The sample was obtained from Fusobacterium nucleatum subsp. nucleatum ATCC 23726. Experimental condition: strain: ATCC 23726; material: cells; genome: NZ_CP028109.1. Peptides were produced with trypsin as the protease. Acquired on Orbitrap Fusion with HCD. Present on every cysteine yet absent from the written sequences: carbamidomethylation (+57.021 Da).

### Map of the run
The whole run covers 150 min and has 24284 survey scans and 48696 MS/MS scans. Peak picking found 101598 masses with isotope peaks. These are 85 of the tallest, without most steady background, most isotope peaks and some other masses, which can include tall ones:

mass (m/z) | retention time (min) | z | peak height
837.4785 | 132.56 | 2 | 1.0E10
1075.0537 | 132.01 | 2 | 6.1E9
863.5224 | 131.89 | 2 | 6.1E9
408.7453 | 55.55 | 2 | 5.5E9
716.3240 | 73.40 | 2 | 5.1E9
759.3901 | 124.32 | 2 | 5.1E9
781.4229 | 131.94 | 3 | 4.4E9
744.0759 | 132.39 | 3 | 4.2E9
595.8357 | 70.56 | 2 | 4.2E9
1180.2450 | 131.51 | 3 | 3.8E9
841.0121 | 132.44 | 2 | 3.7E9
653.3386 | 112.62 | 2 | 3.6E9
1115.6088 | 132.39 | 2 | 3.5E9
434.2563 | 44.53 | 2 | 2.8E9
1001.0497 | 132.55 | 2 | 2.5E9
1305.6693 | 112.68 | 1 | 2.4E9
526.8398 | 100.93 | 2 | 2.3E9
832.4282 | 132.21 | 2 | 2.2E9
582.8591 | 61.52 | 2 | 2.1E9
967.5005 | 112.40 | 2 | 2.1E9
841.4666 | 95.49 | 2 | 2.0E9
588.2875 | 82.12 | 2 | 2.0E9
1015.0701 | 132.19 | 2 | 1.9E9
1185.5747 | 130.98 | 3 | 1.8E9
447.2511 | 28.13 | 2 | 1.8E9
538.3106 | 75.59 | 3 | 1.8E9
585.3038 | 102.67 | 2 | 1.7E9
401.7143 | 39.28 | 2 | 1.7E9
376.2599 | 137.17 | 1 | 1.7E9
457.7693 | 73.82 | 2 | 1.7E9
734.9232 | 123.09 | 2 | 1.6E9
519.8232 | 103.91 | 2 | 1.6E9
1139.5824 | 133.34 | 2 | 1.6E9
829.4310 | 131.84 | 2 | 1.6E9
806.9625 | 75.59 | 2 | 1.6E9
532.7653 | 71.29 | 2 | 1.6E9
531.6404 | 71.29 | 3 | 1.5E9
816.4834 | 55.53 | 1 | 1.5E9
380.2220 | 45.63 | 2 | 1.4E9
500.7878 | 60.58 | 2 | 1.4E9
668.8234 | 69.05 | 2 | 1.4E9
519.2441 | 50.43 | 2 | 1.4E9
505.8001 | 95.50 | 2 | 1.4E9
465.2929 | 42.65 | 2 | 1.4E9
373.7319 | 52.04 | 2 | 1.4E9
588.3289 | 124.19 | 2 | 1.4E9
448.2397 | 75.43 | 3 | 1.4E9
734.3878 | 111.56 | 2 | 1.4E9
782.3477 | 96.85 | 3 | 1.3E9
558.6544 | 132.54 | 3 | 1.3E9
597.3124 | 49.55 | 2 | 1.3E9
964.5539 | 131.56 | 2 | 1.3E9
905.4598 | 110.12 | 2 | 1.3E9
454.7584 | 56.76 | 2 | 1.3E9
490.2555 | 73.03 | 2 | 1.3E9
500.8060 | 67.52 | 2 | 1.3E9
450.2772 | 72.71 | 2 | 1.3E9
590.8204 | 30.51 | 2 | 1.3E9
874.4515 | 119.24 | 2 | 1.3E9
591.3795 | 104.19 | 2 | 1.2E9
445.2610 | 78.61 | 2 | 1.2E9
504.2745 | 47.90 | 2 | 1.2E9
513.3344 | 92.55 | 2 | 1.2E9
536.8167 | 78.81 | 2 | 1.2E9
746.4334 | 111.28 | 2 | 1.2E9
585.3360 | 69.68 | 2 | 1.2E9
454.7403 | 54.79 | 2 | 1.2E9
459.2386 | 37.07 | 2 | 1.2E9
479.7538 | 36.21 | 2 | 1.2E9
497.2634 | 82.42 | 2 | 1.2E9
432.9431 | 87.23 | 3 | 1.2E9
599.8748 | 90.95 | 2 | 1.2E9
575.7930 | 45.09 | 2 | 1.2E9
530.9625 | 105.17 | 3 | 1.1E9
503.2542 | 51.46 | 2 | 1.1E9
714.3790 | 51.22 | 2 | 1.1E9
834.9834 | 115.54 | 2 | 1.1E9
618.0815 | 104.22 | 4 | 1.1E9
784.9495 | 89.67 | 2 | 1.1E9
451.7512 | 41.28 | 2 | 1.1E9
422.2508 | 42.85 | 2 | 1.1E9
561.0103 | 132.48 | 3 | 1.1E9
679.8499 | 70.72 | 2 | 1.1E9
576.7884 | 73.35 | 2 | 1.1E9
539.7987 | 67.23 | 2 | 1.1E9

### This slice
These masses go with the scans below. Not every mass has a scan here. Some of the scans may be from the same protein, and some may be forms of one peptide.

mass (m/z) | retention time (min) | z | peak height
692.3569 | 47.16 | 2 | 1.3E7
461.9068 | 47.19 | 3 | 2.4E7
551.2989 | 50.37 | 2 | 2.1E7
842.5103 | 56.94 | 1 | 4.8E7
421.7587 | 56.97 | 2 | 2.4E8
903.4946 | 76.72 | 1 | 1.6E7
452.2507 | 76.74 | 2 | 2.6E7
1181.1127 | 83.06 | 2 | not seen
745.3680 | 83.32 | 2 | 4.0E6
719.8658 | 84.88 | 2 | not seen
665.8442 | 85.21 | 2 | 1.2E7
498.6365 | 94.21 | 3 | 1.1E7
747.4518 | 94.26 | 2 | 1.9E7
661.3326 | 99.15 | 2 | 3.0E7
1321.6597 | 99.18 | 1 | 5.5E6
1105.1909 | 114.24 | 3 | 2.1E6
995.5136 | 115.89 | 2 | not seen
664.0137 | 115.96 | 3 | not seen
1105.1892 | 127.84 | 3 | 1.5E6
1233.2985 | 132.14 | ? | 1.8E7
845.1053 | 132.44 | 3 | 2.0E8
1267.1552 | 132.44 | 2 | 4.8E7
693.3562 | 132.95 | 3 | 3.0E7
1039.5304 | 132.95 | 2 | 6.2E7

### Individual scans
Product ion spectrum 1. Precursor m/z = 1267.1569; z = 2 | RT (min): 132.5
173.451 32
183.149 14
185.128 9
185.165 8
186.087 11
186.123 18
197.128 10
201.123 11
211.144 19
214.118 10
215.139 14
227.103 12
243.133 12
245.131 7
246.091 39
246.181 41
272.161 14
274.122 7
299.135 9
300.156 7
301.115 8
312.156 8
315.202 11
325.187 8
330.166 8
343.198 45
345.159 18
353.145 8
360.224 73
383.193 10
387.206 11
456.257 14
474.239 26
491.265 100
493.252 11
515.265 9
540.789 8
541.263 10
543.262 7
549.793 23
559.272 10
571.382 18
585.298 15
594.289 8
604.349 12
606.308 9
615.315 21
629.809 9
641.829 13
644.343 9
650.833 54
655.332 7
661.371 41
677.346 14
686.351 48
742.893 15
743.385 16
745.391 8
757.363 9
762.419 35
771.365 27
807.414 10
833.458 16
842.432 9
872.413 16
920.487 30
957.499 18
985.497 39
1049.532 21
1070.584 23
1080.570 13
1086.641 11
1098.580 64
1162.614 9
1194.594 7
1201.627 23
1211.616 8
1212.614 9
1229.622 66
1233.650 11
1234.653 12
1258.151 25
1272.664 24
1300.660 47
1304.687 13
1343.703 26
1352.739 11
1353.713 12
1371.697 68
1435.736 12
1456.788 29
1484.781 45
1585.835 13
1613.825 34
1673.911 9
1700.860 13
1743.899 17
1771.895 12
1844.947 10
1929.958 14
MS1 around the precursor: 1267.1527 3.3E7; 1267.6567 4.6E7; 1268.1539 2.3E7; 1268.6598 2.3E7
Suggested sequence: EIGREGETLLMAAIESATGIMNVK
Match probability: 98%
Alternatives: -
Source protein: Citrate lyase subunit beta (citE, D5RB16)
Peak annotations:
* 246.181 = y2
* 360.224 = y3
* 491.265 = y4
* 604.349 = y5
* 661.371 = y6
* 762.419 = y7
* 833.458 = y8
* 920.487 = y9
* 1049.532 = y10
* 1162.614 = y11
* 1233.650 = y12
* 1304.687 = y13
* 1435.736 = y14
* 243.133 = b2
* 300.156 = b3
* 456.257 = b4
* 585.298 = b5
* 771.365 = b7
* 872.413 = b8
* 985.497 = b9
* 1098.580 = b10
* 1229.622 = b11
* 1300.660 = b12
* 650.833 = b12^2+
* 1371.697 = b13
* 686.351 = b13^2+
* 1484.781 = b14
* 742.893 = b14^2+
* 1613.825 = b15
* 807.414 = b15^2+
* 1700.860 = b16
* 1771.895 = b17
* 1929.958 = b19
* 343.198 = y3-NH3
* 474.239 = y4-NH3
* 644.343 = y6-NH3
* 745.391 = y7-NH3
* 1080.570 = b10-H2O
* 1211.616 = b11-H2O
* 641.829 = b12-H2O^2+
* 677.346 = b13-H2O^2+
* 215.139 = a2
* 272.161 = a3
* 957.499 = a9
* 1070.584 = a10
* 1201.627 = a11
* 1272.664 = a12
* 1343.703 = a13
* 1456.788 = a14
* 1585.835 = a15
* 1743.899 = a17
* 1258.151 = prec-H2O^2+
* 185.128 = internal-AI
* 186.123 = internal-NV-CO
* 214.118 = internal-NV
* 245.131 = internal-LM
* 246.091 = internal-MN
* 274.122 = internal-MAA
* 312.156 = internal-IES-H2O
* 330.166 = internal-IES
* 345.159 = internal-MNV
* 387.206 = internal-LMAA
* 1212.614 = b11-H2O M+1
* 1234.653 = y12 M+1

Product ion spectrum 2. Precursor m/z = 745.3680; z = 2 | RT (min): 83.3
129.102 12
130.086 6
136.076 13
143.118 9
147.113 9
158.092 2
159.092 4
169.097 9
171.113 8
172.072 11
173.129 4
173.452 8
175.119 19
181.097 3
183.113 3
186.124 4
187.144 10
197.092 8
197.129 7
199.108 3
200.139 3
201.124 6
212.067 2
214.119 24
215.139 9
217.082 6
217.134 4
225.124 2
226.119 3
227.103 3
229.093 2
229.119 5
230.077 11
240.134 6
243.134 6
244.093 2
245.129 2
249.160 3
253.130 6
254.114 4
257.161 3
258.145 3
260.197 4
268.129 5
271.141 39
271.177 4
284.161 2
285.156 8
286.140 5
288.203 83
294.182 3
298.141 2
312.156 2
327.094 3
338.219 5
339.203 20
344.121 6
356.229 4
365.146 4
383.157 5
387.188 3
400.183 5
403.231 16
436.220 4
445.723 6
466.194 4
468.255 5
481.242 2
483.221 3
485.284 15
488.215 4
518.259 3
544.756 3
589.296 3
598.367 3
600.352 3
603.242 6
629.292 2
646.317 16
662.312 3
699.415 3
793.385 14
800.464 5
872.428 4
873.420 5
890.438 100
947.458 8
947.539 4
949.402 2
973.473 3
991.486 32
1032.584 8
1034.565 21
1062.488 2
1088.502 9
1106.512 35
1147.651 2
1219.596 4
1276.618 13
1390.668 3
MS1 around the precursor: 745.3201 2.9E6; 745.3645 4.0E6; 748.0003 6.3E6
Suggested sequence: VNGLDTPFGADDIR
Match probability: 99%
Alternatives: -
Source protein: Citrate lyase subunit beta (citE, D5RB16)
Peak annotations:
* 175.119 = y1
* 288.203 = y2
* 403.231 = y3
* 518.259 = y4
* 589.296 = y5
* 646.317 = y6
* 793.385 = y7
* 890.438 = y8
* 445.723 = y8^2+
* 991.486 = y9
* 1106.512 = y10
* 1219.596 = y11
* 1276.618 = y12
* 1390.668 = y13
* 214.119 = b2
* 271.141 = b3
* 158.092 = y1-NH3
* 271.177 = y2-NH3
* 629.292 = y6-NH3
* 872.428 = y8-H2O
* 873.420 = y8-NH3
* 973.473 = y9-H2O
* 1088.502 = y10-H2O
* 544.756 = y10-H2O^2+
* 197.092 = b2-NH3
* 253.130 = b3-H2O
* 254.114 = b3-NH3
* 481.242 = b5-H2O
* 186.124 = a2
* 143.118 = internal-GL-CO
* 171.113 = internal-GL
* 172.072 = internal-NG
* 181.097 = internal-TP-H2O
* 199.108 = internal-TP
* 201.124 = internal-LD-CO
* 217.082 = internal-DT
* 217.134 = internal-PF-CO
* 229.119 = internal-LD
* 244.093 = internal-GAD
* 245.129 = internal-PF
* 285.156 = internal-NGL
* 286.140 = internal-GLD
* 387.188 = internal-GLDT
* 400.183 = internal-NGLD
* 488.215 = internal-PFGAD
* 603.242 = internal-PFGADD

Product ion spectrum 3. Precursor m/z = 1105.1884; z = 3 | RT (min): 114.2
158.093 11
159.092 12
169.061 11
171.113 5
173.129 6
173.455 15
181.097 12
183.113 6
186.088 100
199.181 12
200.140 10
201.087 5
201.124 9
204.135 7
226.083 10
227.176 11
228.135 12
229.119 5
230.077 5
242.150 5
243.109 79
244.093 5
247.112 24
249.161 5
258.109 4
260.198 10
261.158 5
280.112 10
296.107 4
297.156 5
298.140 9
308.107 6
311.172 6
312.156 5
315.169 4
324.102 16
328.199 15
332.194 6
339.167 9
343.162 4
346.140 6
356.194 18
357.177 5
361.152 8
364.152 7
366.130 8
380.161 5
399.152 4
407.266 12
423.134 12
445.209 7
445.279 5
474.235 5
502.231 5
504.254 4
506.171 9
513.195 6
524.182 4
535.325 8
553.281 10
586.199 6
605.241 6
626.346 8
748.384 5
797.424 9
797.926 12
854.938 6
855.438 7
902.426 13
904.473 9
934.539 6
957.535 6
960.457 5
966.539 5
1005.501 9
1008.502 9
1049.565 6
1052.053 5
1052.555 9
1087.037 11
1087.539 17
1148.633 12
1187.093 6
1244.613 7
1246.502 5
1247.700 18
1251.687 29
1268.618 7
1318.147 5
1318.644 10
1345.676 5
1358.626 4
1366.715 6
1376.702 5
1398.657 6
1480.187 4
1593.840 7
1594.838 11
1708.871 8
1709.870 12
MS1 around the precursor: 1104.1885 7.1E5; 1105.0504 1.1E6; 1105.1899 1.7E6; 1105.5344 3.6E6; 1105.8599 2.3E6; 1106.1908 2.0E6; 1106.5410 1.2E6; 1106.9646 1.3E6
Suggested sequence: NAGIYCFDTVYSDVN(+0.98)NLDGFRQEVQFIK
Match probability: 90%
Alternatives: NAGIYCFDTVYSDVNN(+0.98)LDGFRQEVQFIK (prob. 10%)
Same sequence; the site is what is uncertain.
Source protein: Citrate lyase subunit beta (citE, D5RB16)
Peak annotations (first sequence):
* 260.198 = y2
* 407.266 = y3
* 204.135 = y3^2+
* 535.325 = y4
* 1251.687 = y10
* 626.346 = y10^2+
* 1366.715 = y11
* 1593.840 = y13
* 797.424 = y13^2+
* 1708.871 = y14
* 854.938 = y14^2+
* 904.473 = y15^2+
* 1005.501 = y17^2+
* 1087.037 = y18^2+
* 1187.093 = y20^2+
* 1244.613 = y21^2+
* 1318.147 = y22^2+
* 186.088 = b2
* 243.109 = b3
* 356.194 = b4
* 169.061 = b2-NH3
* 226.083 = b3-NH3
* 339.167 = b4-NH3
* 502.231 = b5-NH3
* 158.093 = a2
* 328.199 = a4
* 171.113 = internal-GI
* 173.129 = internal-TV-CO
* 183.113 = internal-TV-H2O
* 200.140 = internal-NL-CO
* 201.124 = internal-TV
* 228.135 = internal-NL
* 229.119 = internal-LD
* 230.077 = internal-N(+0.98)N
* 242.150 = internal-AGI
* 258.109 = internal-QE
* 261.158 = internal-FI
* 280.112 = internal-CF-CO
* 296.107 = internal-YC-CO
* 308.107 = internal-CF
* 324.102 = internal-YC
* 343.162 = internal-N(+0.98)NL
* 346.140 = internal-FDT-H2O
* 357.177 = internal-QEV
* 364.152 = internal-FDT
* 366.130 = internal-YSD
* 423.134 = internal-CFD
* 524.182 = internal-CFDT
* 586.199 = internal-YCFD
* 797.926 = y13^2+ M+1
* 855.438 = y14^2+ M+1
* 1087.539 = y18^2+ M+1
* 1318.644 = y22^2+ M+1
* 1594.838 = y13 M+1
* 1709.870 = y14 M+1

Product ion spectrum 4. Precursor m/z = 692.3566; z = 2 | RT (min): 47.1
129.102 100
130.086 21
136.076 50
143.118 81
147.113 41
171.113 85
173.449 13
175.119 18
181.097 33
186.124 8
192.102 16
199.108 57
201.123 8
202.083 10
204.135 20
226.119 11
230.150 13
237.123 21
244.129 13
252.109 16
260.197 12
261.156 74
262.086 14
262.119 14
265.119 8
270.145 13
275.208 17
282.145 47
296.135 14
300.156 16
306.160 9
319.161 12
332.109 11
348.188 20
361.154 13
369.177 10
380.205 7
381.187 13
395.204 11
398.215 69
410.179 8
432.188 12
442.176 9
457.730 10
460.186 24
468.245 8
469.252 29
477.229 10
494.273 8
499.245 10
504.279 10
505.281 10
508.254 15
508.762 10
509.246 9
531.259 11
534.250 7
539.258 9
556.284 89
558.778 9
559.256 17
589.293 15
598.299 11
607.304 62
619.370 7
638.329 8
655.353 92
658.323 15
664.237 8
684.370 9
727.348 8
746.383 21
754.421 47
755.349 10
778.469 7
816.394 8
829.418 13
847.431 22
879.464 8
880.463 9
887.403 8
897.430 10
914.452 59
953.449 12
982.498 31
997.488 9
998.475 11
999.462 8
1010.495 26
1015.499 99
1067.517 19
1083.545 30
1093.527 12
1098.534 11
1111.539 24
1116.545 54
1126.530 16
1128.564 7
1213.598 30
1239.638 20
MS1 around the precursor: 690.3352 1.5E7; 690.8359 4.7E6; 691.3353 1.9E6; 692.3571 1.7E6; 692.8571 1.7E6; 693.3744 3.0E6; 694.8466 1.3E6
Suggested sequence: GIPTTCVVSAHNK
Match probability: 99%
Alternatives: -
Source protein: Glycerol-3-phosphate dehydrogenase [NAD(P)+] (gpsA, Q8RF18)
Peak annotations:
* 147.113 = y1
* 261.156 = y2
* 398.215 = y3
* 469.252 = y4
* 556.284 = y5
* 655.353 = y6
* 754.421 = y7
* 914.452 = y8
* 457.730 = y8^2+
* 1015.499 = y9
* 508.254 = y9^2+
* 1116.545 = y10
* 558.778 = y10^2+
* 1213.598 = y11
* 607.304 = y11^2+
* 171.113 = b2
* 129.102 = y1-H2O
* 130.086 = y1-NH3
* 244.129 = y2-NH3
* 380.205 = y3-H2O
* 381.187 = y3-NH3
* 539.258 = y5-NH3
* 638.329 = y6-NH3
* 897.430 = y8-NH3
* 997.488 = y9-H2O
* 998.475 = y9-NH3
* 499.245 = y9-H2O^2+
* 1098.534 = y10-H2O
* 598.299 = y11-H2O^2+
* 143.118 = a2
* 181.097 = internal-PT-H2O
* 199.108 = internal-PT
* 252.109 = internal-HN
* 262.086 = internal-TC
* 282.145 = internal-PTT-H2O
* 296.135 = internal-SAH
* 300.156 = internal-PTT
* 361.154 = internal-TCV
* 395.204 = internal-VSAH
* 410.179 = internal-SAHN
* 460.186 = internal-PTTC
* 559.256 = internal-PTTCV
* 658.323 = internal-PTTCVV

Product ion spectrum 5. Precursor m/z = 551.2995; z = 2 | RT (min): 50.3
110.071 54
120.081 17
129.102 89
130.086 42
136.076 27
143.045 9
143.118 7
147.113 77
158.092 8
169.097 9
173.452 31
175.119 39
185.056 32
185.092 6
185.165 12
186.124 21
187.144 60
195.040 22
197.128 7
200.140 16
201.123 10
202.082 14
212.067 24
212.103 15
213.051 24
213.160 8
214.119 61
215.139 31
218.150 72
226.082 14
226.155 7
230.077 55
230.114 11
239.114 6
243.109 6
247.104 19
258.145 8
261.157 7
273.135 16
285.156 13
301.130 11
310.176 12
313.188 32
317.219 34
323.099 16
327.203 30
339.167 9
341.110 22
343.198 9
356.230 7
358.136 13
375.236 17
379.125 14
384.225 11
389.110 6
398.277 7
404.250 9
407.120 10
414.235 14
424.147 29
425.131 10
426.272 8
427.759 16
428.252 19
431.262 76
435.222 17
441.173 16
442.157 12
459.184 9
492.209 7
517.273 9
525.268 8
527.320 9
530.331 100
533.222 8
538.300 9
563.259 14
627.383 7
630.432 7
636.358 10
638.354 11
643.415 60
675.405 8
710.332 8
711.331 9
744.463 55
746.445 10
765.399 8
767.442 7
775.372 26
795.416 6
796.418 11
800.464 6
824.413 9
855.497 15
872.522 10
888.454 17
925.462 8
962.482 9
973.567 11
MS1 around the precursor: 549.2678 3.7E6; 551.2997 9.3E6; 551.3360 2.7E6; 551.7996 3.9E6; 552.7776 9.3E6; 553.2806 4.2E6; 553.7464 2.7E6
Suggested sequence: DNQTIVNVAK
Match probability: 99%
Alternatives: -
Source protein: a variant or close relative of Glycerol-3-phosphate dehydrogenase [NAD(P)+] (gpsA, Q8RF18)
Peak annotations:
* 147.113 = y1
* 218.150 = y2
* 317.219 = y3
* 431.262 = y4
* 530.331 = y5
* 643.415 = y6
* 744.463 = y7
* 872.522 = y8
* 230.077 = b2
* 358.136 = b3
* 459.184 = b4
* 129.102 = y1-H2O
* 130.086 = y1-NH3
* 200.140 = y2-H2O
* 201.123 = y2-NH3
* 414.235 = y4-NH3
* 855.497 = y8-NH3
* 427.759 = y8-H2O^2+
* 428.252 = y8-NH3^2+
* 212.067 = b2-H2O
* 213.051 = b2-NH3
* 341.110 = b3-NH3
* 441.173 = b4-H2O
* 442.157 = b4-NH3
* 202.082 = a2
* 285.156 = internal-NVA
* 313.188 = internal-VNV
* 327.203 = internal-IVN
* 343.198 = internal-QTI
* 384.225 = internal-VNVA
* 426.272 = internal-IVNV

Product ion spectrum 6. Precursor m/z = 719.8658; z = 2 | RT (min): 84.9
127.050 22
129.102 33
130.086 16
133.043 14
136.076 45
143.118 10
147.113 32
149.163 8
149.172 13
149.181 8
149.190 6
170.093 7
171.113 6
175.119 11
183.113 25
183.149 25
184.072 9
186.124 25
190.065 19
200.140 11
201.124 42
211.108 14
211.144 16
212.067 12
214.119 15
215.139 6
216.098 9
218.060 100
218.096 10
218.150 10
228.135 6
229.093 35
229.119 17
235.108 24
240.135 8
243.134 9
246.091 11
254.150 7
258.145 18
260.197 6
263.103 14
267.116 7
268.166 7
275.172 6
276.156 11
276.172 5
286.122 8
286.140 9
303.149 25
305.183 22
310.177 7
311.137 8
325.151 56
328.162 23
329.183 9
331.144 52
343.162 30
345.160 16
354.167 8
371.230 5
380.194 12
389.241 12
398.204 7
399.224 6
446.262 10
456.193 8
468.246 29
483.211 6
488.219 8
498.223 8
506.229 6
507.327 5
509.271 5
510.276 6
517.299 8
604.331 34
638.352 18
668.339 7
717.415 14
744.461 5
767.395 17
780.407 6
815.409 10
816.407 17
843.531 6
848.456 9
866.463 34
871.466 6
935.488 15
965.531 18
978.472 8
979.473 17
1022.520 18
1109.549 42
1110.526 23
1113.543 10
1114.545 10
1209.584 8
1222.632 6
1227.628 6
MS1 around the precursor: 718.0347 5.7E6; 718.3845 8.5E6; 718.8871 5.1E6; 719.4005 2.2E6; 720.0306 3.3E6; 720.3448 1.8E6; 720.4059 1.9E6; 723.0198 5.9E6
Suggested sequence: EVNMVVEGIYSAK
Match probability: 99%
Alternatives: -
Source protein: Glycerol-3-phosphate dehydrogenase [NAD(P)+] (gpsA, Q8RF18)
Peak annotations:
* 147.113 = y1
* 218.150 = y2
* 305.183 = y3
* 468.246 = y4
* 638.352 = y6
* 767.395 = y7
* 866.463 = y8
* 965.531 = y9
* 229.119 = b2
* 343.162 = b3
* 129.102 = y1-H2O
* 130.086 = y1-NH3
* 200.140 = y2-H2O
* 848.456 = y8-H2O
* 211.108 = b2-H2O
* 325.151 = b3-H2O
* 456.193 = b4-H2O
* 201.124 = a2
* 286.140 = internal-VEG
* 345.160 = internal-VNM
* 399.224 = internal-VEGI
* 136.076 = immonium Y
Another precursor seems to contribute: NNVMYFATYTGR (2+, m/z 718.84): y1 175.119, b2 229.093, b3 328.162, y6 668.339, y7 815.409, y8 978.472

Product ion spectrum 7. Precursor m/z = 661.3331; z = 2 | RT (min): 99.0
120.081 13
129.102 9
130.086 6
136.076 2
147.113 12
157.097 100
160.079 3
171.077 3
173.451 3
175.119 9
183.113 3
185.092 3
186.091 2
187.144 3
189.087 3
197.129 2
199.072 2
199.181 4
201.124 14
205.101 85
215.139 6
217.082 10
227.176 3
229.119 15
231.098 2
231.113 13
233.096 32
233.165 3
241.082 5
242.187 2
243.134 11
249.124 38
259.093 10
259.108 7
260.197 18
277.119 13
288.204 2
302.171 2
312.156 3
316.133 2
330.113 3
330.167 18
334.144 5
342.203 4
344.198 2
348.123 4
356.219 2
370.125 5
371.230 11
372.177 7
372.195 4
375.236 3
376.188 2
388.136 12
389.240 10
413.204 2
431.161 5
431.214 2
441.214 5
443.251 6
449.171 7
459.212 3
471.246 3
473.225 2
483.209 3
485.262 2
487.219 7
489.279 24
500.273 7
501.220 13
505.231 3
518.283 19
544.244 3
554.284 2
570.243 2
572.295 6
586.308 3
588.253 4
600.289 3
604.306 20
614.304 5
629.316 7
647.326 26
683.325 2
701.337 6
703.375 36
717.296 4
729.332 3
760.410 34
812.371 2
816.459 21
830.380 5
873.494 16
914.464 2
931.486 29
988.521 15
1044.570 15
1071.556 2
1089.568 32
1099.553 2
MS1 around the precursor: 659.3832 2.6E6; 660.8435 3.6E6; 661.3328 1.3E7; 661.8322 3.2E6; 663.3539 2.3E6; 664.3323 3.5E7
Suggested sequence: TMTDIIEEELK
Match probability: 99%
Alternatives: -
Source protein: Glycerol-3-phosphate dehydrogenase [NAD(P)+] (gpsA, Q8RF18)
Peak annotations:
* 147.113 = y1
* 260.197 = y2
* 389.240 = y3
* 518.283 = y4
* 647.326 = y5
* 760.410 = y6
* 873.494 = y7
* 988.521 = y8
* 1089.568 = y9
* 233.096 = b2
* 334.144 = b3
* 449.171 = b4
* 129.102 = y1-H2O
* 130.086 = y1-NH3
* 242.187 = y2-H2O
* 371.230 = y3-H2O
* 500.273 = y4-H2O
* 629.316 = y5-H2O
* 372.195 = y6-NH3^2+
* 1071.556 = y9-H2O
* 316.133 = b3-H2O
* 431.161 = b4-H2O
* 544.244 = b5-H2O
* 205.101 = a2
* 312.156 = internal-TDI-H2O
* 330.113 = internal-MTD-H2O
* 330.167 = internal-TDI
* 342.203 = internal-DII
* 348.123 = internal-MTD
* 356.219 = internal-IIE
* 370.125 = internal-EEE-H2O
* 372.177 = internal-IEE
* 388.136 = internal-EEE
* 443.251 = internal-TDII
* 471.246 = internal-DIIE
* 485.262 = internal-IIEE
* 501.220 = internal-IEEE
Another precursor seems to contribute: EFLDIVDNSIR (2+, m/z 660.84): y1 175.119, b2 277.119, y2 288.204, y3 375.236, y4 489.279, b4 505.231, y5 604.306, y6 703.375, y7 816.459, y8 931.486, y9 1044.570

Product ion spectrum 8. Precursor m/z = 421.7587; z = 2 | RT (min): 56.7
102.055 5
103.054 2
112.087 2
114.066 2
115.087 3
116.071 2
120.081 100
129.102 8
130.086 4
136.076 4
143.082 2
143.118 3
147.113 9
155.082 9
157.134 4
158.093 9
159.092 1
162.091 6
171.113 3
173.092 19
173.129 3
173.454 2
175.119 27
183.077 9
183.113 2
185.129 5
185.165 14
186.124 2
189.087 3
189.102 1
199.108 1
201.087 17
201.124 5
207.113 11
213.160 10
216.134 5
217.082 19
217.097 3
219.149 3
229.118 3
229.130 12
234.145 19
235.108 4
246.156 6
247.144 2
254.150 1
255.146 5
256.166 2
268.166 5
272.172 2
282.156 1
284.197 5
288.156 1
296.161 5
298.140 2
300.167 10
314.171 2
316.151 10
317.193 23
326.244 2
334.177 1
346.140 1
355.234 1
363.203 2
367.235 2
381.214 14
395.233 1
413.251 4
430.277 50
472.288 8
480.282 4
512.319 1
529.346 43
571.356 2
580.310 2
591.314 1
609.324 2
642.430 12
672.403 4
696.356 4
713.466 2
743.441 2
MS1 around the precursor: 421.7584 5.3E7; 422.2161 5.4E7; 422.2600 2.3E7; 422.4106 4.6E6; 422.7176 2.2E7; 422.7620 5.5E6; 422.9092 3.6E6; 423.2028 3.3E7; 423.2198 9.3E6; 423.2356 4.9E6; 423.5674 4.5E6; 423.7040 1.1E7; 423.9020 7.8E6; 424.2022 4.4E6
Suggested sequence: EAIVLAAR
Match probability: 99%
Alternatives: -
Source protein: Citrate lyase subunit beta (citE, D5RB16)
Peak annotations:
* 175.119 = y1
* 246.156 = y2
* 317.193 = y3
* 430.277 = y4
* 529.346 = y5
* 642.430 = y6
* 713.466 = y7
* 201.087 = b2
* 314.171 = b3
* 158.093 = y1-NH3
* 229.130 = y2-NH3
* 300.167 = y3-NH3
* 512.319 = y5-NH3
* 183.077 = b2-H2O
* 296.161 = b3-H2O
* 395.233 = b4-H2O
* 102.055 = a1
* 173.092 = a2
* 115.087 = internal-AA-CO
* 143.082 = internal-AA
* 157.134 = internal-AI-CO
* 185.129 = internal-AI
* 185.165 = internal-IV-CO
* 213.160 = internal-IV
* 256.166 = internal-LAA
* 284.197 = internal-AIV
* 326.244 = internal-IVL
* 355.234 = internal-VLAA
* 112.087 = immonium R-NH3
Another precursor seems to contribute: FSEVFSK (2+, m/z 422.22): y1 147.113, y2 234.145, b2 235.108, y3 381.214, y4 480.282, y5 609.324, y6 696.356

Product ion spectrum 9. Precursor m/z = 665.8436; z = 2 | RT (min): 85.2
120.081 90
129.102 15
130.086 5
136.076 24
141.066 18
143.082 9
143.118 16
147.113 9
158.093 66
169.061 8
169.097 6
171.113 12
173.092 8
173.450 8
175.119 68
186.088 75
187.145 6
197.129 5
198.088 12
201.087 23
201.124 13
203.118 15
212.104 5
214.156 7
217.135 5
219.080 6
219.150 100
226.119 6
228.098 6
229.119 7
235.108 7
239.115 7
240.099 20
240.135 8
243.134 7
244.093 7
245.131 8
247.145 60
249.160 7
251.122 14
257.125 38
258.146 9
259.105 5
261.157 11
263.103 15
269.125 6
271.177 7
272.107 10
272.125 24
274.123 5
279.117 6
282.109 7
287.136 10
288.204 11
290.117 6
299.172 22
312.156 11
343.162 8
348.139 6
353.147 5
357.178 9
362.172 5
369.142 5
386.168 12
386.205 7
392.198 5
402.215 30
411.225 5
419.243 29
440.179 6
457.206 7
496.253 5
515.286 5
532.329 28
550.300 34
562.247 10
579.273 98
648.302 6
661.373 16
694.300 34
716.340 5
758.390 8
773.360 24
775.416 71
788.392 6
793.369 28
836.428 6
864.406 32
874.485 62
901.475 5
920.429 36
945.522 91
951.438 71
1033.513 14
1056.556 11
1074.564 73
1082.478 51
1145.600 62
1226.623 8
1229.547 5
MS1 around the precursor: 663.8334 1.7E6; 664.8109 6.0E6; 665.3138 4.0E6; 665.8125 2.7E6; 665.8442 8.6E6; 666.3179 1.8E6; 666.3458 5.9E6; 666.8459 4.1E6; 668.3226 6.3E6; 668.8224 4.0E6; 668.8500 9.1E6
Suggested sequence: NAAEAVNELMIR
Match probability: 99%
Alternatives: -
Source protein: Glycerol-3-phosphate dehydrogenase [NAD(P)+] (gpsA, Q8RF18)
Peak annotations:
* 175.119 = y1
* 288.204 = y2
* 419.243 = y3
* 532.329 = y4
* 661.373 = y5
* 775.416 = y6
* 874.485 = y7
* 945.522 = y8
* 1074.564 = y9
* 1145.600 = y10
* 186.088 = b2
* 257.125 = b3
* 386.168 = b4
* 457.206 = b5
* 271.177 = y2-NH3
* 402.215 = y3-NH3
* 758.390 = y6-NH3
* 1056.556 = y9-H2O
* 169.061 = b2-NH3
* 239.115 = b3-H2O
* 240.099 = b3-NH3
* 369.142 = b4-NH3
* 440.179 = b5-NH3
* 158.093 = a2
* 272.125 = internal-AAE
* 343.162 = internal-VNE
* 357.178 = internal-NEL
Another precursor seems to contribute: VFMSAVDCPFR (2+, m/z 664.81): b2 247.145, y4 579.273, y5 694.300, y6 793.369, y7 864.406, y8 951.438, y9 1082.478, y10 1229.547

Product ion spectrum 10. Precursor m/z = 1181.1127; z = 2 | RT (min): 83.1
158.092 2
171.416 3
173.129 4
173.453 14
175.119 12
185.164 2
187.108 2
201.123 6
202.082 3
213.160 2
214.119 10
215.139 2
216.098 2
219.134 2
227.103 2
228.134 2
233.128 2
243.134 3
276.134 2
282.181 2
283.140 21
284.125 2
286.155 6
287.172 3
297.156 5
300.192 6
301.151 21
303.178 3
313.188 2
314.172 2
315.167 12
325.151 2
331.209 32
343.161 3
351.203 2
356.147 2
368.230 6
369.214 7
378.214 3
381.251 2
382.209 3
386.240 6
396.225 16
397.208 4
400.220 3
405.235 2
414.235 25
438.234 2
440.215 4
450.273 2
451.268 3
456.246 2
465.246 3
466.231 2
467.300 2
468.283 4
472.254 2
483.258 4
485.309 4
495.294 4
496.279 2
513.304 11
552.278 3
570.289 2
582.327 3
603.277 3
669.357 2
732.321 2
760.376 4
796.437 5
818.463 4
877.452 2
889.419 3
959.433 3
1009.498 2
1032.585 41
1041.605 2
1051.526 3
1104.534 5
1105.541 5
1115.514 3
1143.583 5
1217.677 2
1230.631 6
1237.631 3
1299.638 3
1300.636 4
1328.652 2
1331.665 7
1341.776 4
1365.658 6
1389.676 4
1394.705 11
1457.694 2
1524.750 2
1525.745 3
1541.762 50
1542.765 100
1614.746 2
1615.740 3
Suggested sequence: GSGVISVDGKM(+15.99)VDNPIIMRAQR isolated at M+2
Match probability: 35%
Alternatives: GSGVISVDGKMVDNPIIM(+15.99)RAQR isolated at M+2 (prob. 20%)
Same sequence; the site is what is uncertain.
Source protein: Citrate lyase subunit beta (citE, D5RB16), if the peptide is right
Peak annotations (first sequence):
* 175.119 = y1
* 303.178 = y2
* 202.082 = b3
* 301.151 = b4
* 414.235 = b5
* 158.092 = y1-NH3
* 286.155 = y2-NH3
* 283.140 = b4-H2O
* 396.225 = b5-H2O
* 483.258 = b6-H2O
* 582.327 = b7-H2O
* 386.240 = a5

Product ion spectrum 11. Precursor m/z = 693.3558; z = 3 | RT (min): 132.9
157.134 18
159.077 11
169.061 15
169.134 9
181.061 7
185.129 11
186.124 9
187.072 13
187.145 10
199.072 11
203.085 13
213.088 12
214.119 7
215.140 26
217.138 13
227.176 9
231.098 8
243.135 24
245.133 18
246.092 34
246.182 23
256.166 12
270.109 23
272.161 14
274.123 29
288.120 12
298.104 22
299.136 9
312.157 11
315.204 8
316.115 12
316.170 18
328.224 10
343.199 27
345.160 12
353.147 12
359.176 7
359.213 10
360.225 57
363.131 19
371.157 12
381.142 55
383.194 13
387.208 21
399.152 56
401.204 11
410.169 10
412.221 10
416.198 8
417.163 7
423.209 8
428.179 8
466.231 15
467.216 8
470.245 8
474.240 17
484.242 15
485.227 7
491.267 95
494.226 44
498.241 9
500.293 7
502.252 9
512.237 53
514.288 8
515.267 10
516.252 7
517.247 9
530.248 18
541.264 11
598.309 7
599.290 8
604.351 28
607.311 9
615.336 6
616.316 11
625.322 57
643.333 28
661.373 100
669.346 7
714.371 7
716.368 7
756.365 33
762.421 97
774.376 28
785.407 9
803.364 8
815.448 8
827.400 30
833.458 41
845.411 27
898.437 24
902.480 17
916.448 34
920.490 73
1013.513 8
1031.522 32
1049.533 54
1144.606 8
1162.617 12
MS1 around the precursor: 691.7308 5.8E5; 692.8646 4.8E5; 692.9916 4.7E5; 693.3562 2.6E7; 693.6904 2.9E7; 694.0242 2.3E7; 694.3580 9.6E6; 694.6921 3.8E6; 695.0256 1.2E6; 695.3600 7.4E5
Compared with scan 1, the neutral mass is about 455.25 Da lighter. Recurring here: scan 1's y4, y5, y6, y7, y8, y9, y10 and y11. Shifted by that mass: scan 1's b7 to 316.115 (b3 here), b8 to 417.163 (b4 here), b9 to 530.248 (b5 here), b10 to 643.333 (b6 here), b11 to 774.376 (b7 here).
Suggested sequence: EGETLLMAAIESATGIMNVK
Match probability: 99%
Alternatives: -
Source protein: Citrate lyase subunit beta (citE, D5RB16)
Peak annotations:
* 246.182 = y2
* 360.225 = y3
* 491.267 = y4
* 604.351 = y5
* 661.373 = y6
* 762.421 = y7
* 833.458 = y8
* 920.490 = y9
* 1049.533 = y10
* 1162.617 = y11
* 187.072 = b2
* 316.115 = b3
* 417.163 = b4
* 530.248 = b5
* 643.333 = b6
* 774.376 = b7
* 845.411 = b8
* 916.448 = b9
* 343.199 = y3-NH3
* 474.240 = y4-NH3
* 815.448 = y8-H2O
* 902.480 = y9-H2O
* 1031.522 = y10-H2O
* 1144.606 = y11-H2O
* 169.061 = b2-H2O
* 298.104 = b3-H2O
* 399.152 = b4-H2O
* 512.237 = b5-H2O
* 625.322 = b6-H2O
* 756.365 = b7-H2O
* 827.400 = b8-H2O
* 898.437 = b9-H2O
* 159.077 = a2
* 288.120 = a3
* 502.252 = a5
* 615.336 = a6
* 157.134 = internal-AI-CO
* 185.129 = internal-AI
* 186.124 = internal-NV-CO
* 187.145 = internal-TL-CO
* 203.085 = internal-MA
* 213.088 = internal-ET-H2O
* 214.119 = internal-NV
* 215.140 = internal-TL
* 217.138 = internal-LM-CO
* 227.176 = internal-LL
* 231.098 = internal-ET
* 243.135 = internal-IE
* 245.133 = internal-LM
* 246.092 = internal-MN
* 256.166 = internal-AAI
* 272.161 = internal-TGI
* 274.123 = internal-MAA
* 316.170 = internal-LMA
* 328.224 = internal-TLL
* 345.160 = internal-MNV
* 359.176 = internal-IMN
* 387.208 = internal-LMAA
* 401.204 = internal-GETL
* 416.198 = internal-GIMN

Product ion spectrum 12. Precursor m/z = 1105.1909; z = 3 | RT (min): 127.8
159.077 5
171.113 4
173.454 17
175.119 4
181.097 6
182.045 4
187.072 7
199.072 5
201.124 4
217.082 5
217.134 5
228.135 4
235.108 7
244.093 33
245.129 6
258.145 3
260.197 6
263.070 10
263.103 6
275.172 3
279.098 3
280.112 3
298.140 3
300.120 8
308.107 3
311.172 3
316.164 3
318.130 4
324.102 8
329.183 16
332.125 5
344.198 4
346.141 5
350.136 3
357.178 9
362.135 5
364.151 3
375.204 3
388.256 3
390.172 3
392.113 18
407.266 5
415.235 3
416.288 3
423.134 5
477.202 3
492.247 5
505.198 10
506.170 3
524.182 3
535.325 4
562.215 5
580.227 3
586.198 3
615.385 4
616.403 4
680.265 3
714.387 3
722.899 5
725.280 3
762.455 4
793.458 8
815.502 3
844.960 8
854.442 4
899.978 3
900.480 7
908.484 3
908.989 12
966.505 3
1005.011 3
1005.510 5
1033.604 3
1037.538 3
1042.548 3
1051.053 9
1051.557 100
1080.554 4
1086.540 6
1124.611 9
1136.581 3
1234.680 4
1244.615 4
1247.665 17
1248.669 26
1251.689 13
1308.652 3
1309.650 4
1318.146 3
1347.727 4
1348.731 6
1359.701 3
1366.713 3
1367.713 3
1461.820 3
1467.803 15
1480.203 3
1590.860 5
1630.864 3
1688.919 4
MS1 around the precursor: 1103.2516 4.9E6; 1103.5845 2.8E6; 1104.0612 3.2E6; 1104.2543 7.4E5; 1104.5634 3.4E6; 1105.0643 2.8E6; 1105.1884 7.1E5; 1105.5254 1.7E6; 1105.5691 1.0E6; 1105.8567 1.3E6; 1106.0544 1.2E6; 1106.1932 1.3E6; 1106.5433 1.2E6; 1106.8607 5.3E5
The same precursor as scan 3, but 14 min later. A modification may sit on another residue here, which would move the fragments between the two sites. The peaks in common include that scan's y2, y3, y4, y10 and y11.
Suggested sequence: N(+0.98)AGIYCFDTVYSDVNNLDGFRQEVQFIK
Match probability: 85%
Alternatives: -
Source protein: Citrate lyase subunit beta (citE, D5RB16)
Peak annotations:
* 260.197 = y2
* 407.266 = y3
* 535.325 = y4
* 1251.689 = y10
* 1366.713 = y11
* 854.442 = y14^2+
* 1005.011 = y17^2+
* 1086.540 = y18^2+
* 187.072 = b2
* 244.093 = b3
* 357.178 = b4
* 1308.652 = y22-H2O^2+
* 159.077 = a2
* 329.183 = a4
* 1005.510 = y17^2+ M+1
* 1367.713 = y11 M+1

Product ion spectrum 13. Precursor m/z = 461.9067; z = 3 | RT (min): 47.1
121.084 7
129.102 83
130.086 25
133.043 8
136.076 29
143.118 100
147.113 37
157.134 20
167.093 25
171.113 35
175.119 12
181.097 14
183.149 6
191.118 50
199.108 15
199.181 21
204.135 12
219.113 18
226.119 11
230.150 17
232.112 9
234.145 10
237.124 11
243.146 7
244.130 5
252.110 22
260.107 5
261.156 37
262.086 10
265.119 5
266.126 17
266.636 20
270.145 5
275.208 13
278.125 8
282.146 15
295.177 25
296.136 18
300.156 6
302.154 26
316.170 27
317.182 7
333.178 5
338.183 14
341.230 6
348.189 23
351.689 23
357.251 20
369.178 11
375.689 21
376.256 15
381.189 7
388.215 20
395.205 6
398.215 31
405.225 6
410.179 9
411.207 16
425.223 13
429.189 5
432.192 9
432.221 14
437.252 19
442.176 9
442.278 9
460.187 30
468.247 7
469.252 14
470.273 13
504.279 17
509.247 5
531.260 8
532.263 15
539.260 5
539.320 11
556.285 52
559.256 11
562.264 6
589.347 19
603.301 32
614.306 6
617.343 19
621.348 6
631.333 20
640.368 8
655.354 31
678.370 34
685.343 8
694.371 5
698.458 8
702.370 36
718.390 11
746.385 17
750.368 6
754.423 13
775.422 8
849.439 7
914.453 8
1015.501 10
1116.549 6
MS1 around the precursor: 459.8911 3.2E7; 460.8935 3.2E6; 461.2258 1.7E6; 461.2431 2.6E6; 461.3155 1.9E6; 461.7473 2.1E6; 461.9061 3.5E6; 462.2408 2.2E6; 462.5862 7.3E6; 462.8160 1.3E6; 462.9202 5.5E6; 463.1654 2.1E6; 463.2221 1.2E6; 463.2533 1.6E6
The same neutral mass as scan 4, at another charge and at about the same time. The peaks in common include scan 4's y3, y4, y5, y6, y7, y8, y9 and y10.
Suggested sequence: GIPTTCVVSAHNK
Match probability: 99%
Alternatives: -
Source protein: Glycerol-3-phosphate dehydrogenase [NAD(P)+] (gpsA, Q8RF18)
Peak annotations:
* 147.113 = y1
* 261.156 = y2
* 398.215 = y3
* 469.252 = y4
* 556.285 = y5
* 655.354 = y6
* 754.423 = y7
* 914.453 = y8
* 1015.501 = y9
* 1116.549 = y10
* 171.113 = b2
* 129.102 = y1-H2O
* 130.086 = y1-NH3
* 243.146 = y2-H2O
* 244.130 = y2-NH3
* 381.189 = y3-NH3
* 539.260 = y5-NH3
* 143.118 = a2
* 278.125 = internal-SAH-H2O
* 282.146 = internal-PTT-H2O
* 296.136 = internal-SAH
* 300.156 = internal-PTT
* 395.205 = internal-VSAH
* 410.179 = internal-SAHN
* 460.187 = internal-PTTC
* 559.256 = internal-PTTCV
* 133.043 = immonium C(cam)
Another precursor seems to contribute: AIREFETYTKK (3+, m/z 462.59): y2 275.208, b3 341.230, y3 376.256, b4 470.273, y4 539.320, b5 617.343, y5 640.368, b6 746.385

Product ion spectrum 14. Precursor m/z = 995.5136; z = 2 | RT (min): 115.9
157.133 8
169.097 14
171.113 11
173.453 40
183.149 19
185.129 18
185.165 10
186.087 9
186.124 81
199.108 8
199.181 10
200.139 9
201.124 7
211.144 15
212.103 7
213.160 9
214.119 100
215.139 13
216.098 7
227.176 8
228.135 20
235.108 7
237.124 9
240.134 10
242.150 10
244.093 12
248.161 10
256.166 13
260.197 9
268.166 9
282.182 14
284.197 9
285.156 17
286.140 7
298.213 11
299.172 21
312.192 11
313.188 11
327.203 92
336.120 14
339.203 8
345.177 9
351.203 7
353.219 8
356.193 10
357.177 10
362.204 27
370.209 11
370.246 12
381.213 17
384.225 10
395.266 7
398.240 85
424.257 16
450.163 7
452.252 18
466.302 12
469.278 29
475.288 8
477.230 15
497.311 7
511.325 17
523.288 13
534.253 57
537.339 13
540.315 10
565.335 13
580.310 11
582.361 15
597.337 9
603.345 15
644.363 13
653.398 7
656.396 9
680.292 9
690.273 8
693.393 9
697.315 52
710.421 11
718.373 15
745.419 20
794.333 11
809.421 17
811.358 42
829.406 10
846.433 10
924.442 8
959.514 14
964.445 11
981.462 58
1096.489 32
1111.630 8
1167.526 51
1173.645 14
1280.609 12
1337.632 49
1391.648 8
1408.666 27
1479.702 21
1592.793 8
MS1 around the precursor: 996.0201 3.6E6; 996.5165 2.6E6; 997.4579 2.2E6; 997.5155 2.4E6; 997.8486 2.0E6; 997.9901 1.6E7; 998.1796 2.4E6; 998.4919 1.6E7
Suggested sequence: NVIALAAGIADGLNYGDNTK
Match probability: 99%
Alternatives: -
Source protein: Glycerol-3-phosphate dehydrogenase [NAD(P)+] (gpsA, Q8RF18)
Peak annotations:
* 248.161 = y2
* 362.204 = y3
* 477.230 = y4
* 534.253 = y5
* 697.315 = y6
* 811.358 = y7
* 924.442 = y8
* 981.462 = y9
* 1096.489 = y10
* 1167.526 = y11
* 1280.609 = y12
* 1337.632 = y13
* 1408.666 = y14
* 1479.702 = y15
* 1592.793 = y16
* 214.119 = b2
* 327.203 = b3
* 398.240 = b4
* 511.325 = b5
* 582.361 = b6
* 653.398 = b7
* 710.421 = b8
* 345.177 = y3-NH3
* 680.292 = y6-NH3
* 794.333 = y7-NH3
* 964.445 = y9-NH3
* 1391.648 = y14-NH3
* 381.213 = b4-NH3
* 565.335 = b6-NH3
* 693.393 = b8-NH3
* 186.124 = a2
* 370.246 = a4
* 157.133 = internal-IA-CO
* 171.113 = internal-GI
* 185.129 = internal-IA
* 185.165 = internal-VI-CO
* 200.139 = internal-LN-CO
* 213.160 = internal-VI
* 216.098 = internal-NT
* 228.135 = internal-LN
* 242.150 = internal-AGI
* 244.093 = internal-ADG
* 256.166 = internal-ALA
* 284.197 = internal-VIA
* 285.156 = internal-GLN
* 286.140 = internal-DGL
* 298.213 = internal-IAL
* 313.188 = internal-LAAG
* 336.120 = internal-YGD
* 357.177 = internal-GIAD
* 450.163 = internal-NYGD

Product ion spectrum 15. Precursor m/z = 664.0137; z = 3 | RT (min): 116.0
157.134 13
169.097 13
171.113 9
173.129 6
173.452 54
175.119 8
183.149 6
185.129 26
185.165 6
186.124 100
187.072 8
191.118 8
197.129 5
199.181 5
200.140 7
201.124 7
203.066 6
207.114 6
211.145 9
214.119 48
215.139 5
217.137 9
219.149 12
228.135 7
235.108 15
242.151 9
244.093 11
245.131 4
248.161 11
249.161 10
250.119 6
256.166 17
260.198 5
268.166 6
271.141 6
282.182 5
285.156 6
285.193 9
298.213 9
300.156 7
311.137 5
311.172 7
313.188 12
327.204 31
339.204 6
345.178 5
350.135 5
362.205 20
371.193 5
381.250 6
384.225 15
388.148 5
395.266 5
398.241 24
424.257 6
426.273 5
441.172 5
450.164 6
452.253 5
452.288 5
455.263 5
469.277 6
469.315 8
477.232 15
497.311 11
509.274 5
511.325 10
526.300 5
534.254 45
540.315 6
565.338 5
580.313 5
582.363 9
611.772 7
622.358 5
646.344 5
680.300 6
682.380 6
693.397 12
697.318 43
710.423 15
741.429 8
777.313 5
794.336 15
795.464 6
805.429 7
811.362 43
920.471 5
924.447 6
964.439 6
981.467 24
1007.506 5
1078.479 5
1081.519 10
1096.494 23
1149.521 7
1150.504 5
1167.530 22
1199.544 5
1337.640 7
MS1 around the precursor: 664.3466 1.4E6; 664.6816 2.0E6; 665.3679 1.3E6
Same neutral mass as scan 14, in a different charge state and at about the same time. The peaks in common include that scan's y5, y6, y7, y8, y9, y10, y11 and y13.
Suggested sequence: NVIALAAGIADGLNYGDNTK
Match probability: 99%
Alternatives: -
Source protein: Glycerol-3-phosphate dehydrogenase [NAD(P)+] (gpsA, Q8RF18)
Peak annotations:
* 248.161 = y2
* 362.205 = y3
* 477.232 = y4
* 534.254 = y5
* 697.318 = y6
* 811.362 = y7
* 924.447 = y8
* 981.467 = y9
* 1096.494 = y10
* 1167.530 = y11
* 1337.640 = y13
* 214.119 = b2
* 327.204 = b3
* 398.241 = b4
* 511.325 = b5
* 582.363 = b6
* 710.423 = b8
* 345.178 = y3-NH3
* 794.336 = y7-NH3
* 964.439 = y9-NH3
* 1078.479 = y10-H2O
* 1149.521 = y11-H2O
* 1150.504 = y11-NH3
* 565.338 = b6-NH3
* 693.397 = b8-NH3
* 186.124 = a2
* 157.134 = internal-IA-CO
* 171.113 = internal-GI
* 185.129 = internal-IA
* 187.072 = internal-AD
* 200.140 = internal-LN-CO
* 228.135 = internal-LN
* 242.151 = internal-AGI
* 244.093 = internal-ADG
* 256.166 = internal-ALA
* 285.156 = internal-GLN
* 298.213 = internal-IAL
* 300.156 = internal-IAD
* 313.188 = internal-LAAG
* 388.148 = internal-GDNT
* 450.164 = internal-NYGD

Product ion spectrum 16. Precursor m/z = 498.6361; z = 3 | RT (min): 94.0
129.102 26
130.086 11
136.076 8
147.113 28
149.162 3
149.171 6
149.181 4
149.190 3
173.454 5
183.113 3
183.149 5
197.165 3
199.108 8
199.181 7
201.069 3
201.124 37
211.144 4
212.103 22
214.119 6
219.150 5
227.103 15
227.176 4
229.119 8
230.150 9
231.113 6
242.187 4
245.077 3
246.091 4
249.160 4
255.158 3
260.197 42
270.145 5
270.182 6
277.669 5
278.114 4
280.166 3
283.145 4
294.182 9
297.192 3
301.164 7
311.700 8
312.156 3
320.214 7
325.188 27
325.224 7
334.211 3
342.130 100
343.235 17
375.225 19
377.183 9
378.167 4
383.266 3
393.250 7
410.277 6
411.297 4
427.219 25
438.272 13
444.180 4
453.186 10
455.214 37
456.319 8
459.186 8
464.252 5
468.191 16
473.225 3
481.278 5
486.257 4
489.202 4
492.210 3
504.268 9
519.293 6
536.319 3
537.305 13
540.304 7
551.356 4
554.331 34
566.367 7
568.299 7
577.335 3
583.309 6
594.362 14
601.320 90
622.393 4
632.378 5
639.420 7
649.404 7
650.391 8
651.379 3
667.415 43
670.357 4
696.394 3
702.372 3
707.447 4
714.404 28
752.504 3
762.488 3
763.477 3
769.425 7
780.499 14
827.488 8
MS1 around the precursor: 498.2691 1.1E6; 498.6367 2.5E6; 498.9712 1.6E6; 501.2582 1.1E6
Suggested sequence: TKLPNILLPEDIK
Match probability: 99%
Alternatives: -
Source protein: Glycerol-3-phosphate dehydrogenase [NAD(P)+] (gpsA, Q8RF18)
Peak annotations:
* 147.113 = y1
* 260.197 = y2
* 375.225 = y3
* 504.268 = y4
* 601.320 = y5
* 301.164 = y5^2+
* 714.404 = y6
* 827.488 = y7
* 230.150 = b2
* 343.235 = b3
* 554.331 = b5
* 277.669 = b5^2+
* 667.415 = b6
* 334.211 = b6^2+
* 780.499 = b7
* 129.102 = y1-H2O
* 130.086 = y1-NH3
* 242.187 = y2-H2O
* 486.257 = y4-H2O
* 583.309 = y5-H2O
* 696.394 = y6-H2O
* 519.293 = y9-NH3^2+
* 325.224 = b3-H2O
* 536.319 = b5-H2O
* 537.305 = b5-NH3
* 649.404 = b6-H2O
* 650.391 = b6-NH3
* 762.488 = b7-H2O
* 763.477 = b7-NH3
* 639.420 = a6
* 752.504 = a7
* 183.149 = internal-LP-CO
* 199.108 = internal-PE-CO
* 199.181 = internal-IL-CO
* 201.124 = internal-DI-CO
* 211.144 = internal-LP
* 212.103 = internal-PN
* 227.103 = internal-PE
* 227.176 = internal-IL
* 229.119 = internal-DI
* 245.077 = internal-ED
* 325.188 = internal-LPN
* 342.130 = internal-PED
* 438.272 = internal-LPNI
* 455.214 = internal-LPED
* 551.356 = internal-PNILL

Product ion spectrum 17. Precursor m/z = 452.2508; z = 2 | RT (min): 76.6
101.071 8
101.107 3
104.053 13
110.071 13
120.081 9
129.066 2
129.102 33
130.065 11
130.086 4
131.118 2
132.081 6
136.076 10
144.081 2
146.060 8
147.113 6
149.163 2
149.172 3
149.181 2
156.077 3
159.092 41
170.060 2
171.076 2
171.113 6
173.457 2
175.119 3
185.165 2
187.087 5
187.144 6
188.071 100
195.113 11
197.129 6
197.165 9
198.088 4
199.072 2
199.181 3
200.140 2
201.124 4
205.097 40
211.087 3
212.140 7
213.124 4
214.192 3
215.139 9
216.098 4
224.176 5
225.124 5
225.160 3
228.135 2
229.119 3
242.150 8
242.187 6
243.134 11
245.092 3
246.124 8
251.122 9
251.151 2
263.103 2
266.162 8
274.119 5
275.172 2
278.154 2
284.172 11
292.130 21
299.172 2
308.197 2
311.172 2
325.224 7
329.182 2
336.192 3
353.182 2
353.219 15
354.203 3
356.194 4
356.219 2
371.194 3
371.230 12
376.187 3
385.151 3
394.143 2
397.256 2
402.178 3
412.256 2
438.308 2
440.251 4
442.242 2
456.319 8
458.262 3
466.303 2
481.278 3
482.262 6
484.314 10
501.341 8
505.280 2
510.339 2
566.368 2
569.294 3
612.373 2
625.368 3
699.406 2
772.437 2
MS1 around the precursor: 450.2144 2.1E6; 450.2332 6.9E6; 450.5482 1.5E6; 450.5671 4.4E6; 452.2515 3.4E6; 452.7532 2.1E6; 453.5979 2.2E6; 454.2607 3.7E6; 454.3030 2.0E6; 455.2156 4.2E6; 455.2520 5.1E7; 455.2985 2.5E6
Suggested sequence: KLEIQSW
Match probability: 99%
Alternatives: -
Source protein: Glycerol-3-phosphate dehydrogenase [NAD(P)+] (gpsA, Q8RF18)
Peak annotations:
* 205.097 = y1
* 292.130 = y2
* 242.187 = b2
* 371.230 = b3
* 484.314 = b4
* 612.373 = b5
* 699.406 = b6
* 187.087 = y1-H2O
* 274.119 = y2-H2O
* 402.178 = y3-H2O
* 224.176 = b2-H2O
* 225.160 = b2-NH3
* 353.219 = b3-H2O
* 354.203 = b3-NH3
* 466.303 = b4-H2O
* 101.107 = a1
* 214.192 = a2
* 456.319 = a4
* 311.172 = internal-IQS-H2O
* 329.182 = internal-IQS
* 353.182 = internal-EIQ-H2O
* 356.219 = internal-LEI
* 371.194 = internal-EIQ
* 101.071 = immonium Q
* 159.092 = immonium W

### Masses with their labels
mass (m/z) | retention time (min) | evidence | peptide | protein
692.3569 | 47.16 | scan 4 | GIPTTCVVSAHNK | gpsA
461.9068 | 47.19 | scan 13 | GIPTTCVVSAHNK | gpsA
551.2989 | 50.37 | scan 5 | DNQTIVNVAK | a variant or close relative of gpsA
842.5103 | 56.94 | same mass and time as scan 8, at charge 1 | EAIVLAAR | citE
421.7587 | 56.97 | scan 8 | EAIVLAAR | citE
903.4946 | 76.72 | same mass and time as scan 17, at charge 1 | KLEIQSW | gpsA
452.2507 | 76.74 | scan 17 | KLEIQSW | gpsA
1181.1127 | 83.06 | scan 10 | GSGVISVDGKM(+15.99)VDNPIIMRAQR isolated at M+2 (only a guess) | citE, if the peptide is right
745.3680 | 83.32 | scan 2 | VNGLDTPFGADDIR | citE
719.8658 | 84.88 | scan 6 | EVNMVVEGIYSAK | gpsA
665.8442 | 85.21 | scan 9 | NAAEAVNELMIR | gpsA
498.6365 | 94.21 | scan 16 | TKLPNILLPEDIK | gpsA
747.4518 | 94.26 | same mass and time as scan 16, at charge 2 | TKLPNILLPEDIK | gpsA
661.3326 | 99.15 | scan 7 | TMTDIIEEELK | gpsA
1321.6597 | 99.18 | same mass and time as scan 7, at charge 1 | TMTDIIEEELK | gpsA
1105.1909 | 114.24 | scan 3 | NAGIYCFDTVYSDVN(+0.98)NLDGFRQEVQFIK (site uncertain) | citE
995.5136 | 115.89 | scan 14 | NVIALAAGIADGLNYGDNTK | gpsA
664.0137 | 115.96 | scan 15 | NVIALAAGIADGLNYGDNTK | gpsA
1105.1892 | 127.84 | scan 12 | N(+0.98)AGIYCFDTVYSDVNNLDGFRQEVQFIK | citE
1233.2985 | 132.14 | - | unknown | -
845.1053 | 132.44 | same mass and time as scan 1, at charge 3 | EIGREGETLLMAAIESATGIMNVK | citE
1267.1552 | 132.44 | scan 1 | EIGREGETLLMAAIESATGIMNVK | citE
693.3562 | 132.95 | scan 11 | EGETLLMAAIESATGIMNVK | citE
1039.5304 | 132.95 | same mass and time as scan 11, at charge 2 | EGETLLMAAIESATGIMNVK | citE

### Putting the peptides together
- Scans 1, 2, 3, 8, 11 and 12: 5 peptides of Citrate lyase subunit beta (citE, D5RB16). These scans cover residues 71-84, 118-141 and 180-215 of its 296 residues. Scan 10 may belong here too.
- Scans 4, 5, 6, 7, 9, 13, 14, 15, 16 and 17: 8 peptides of Glycerol-3-phosphate dehydrogenase [NAD(P)+] (gpsA, Q8RF18) or of its close relatives.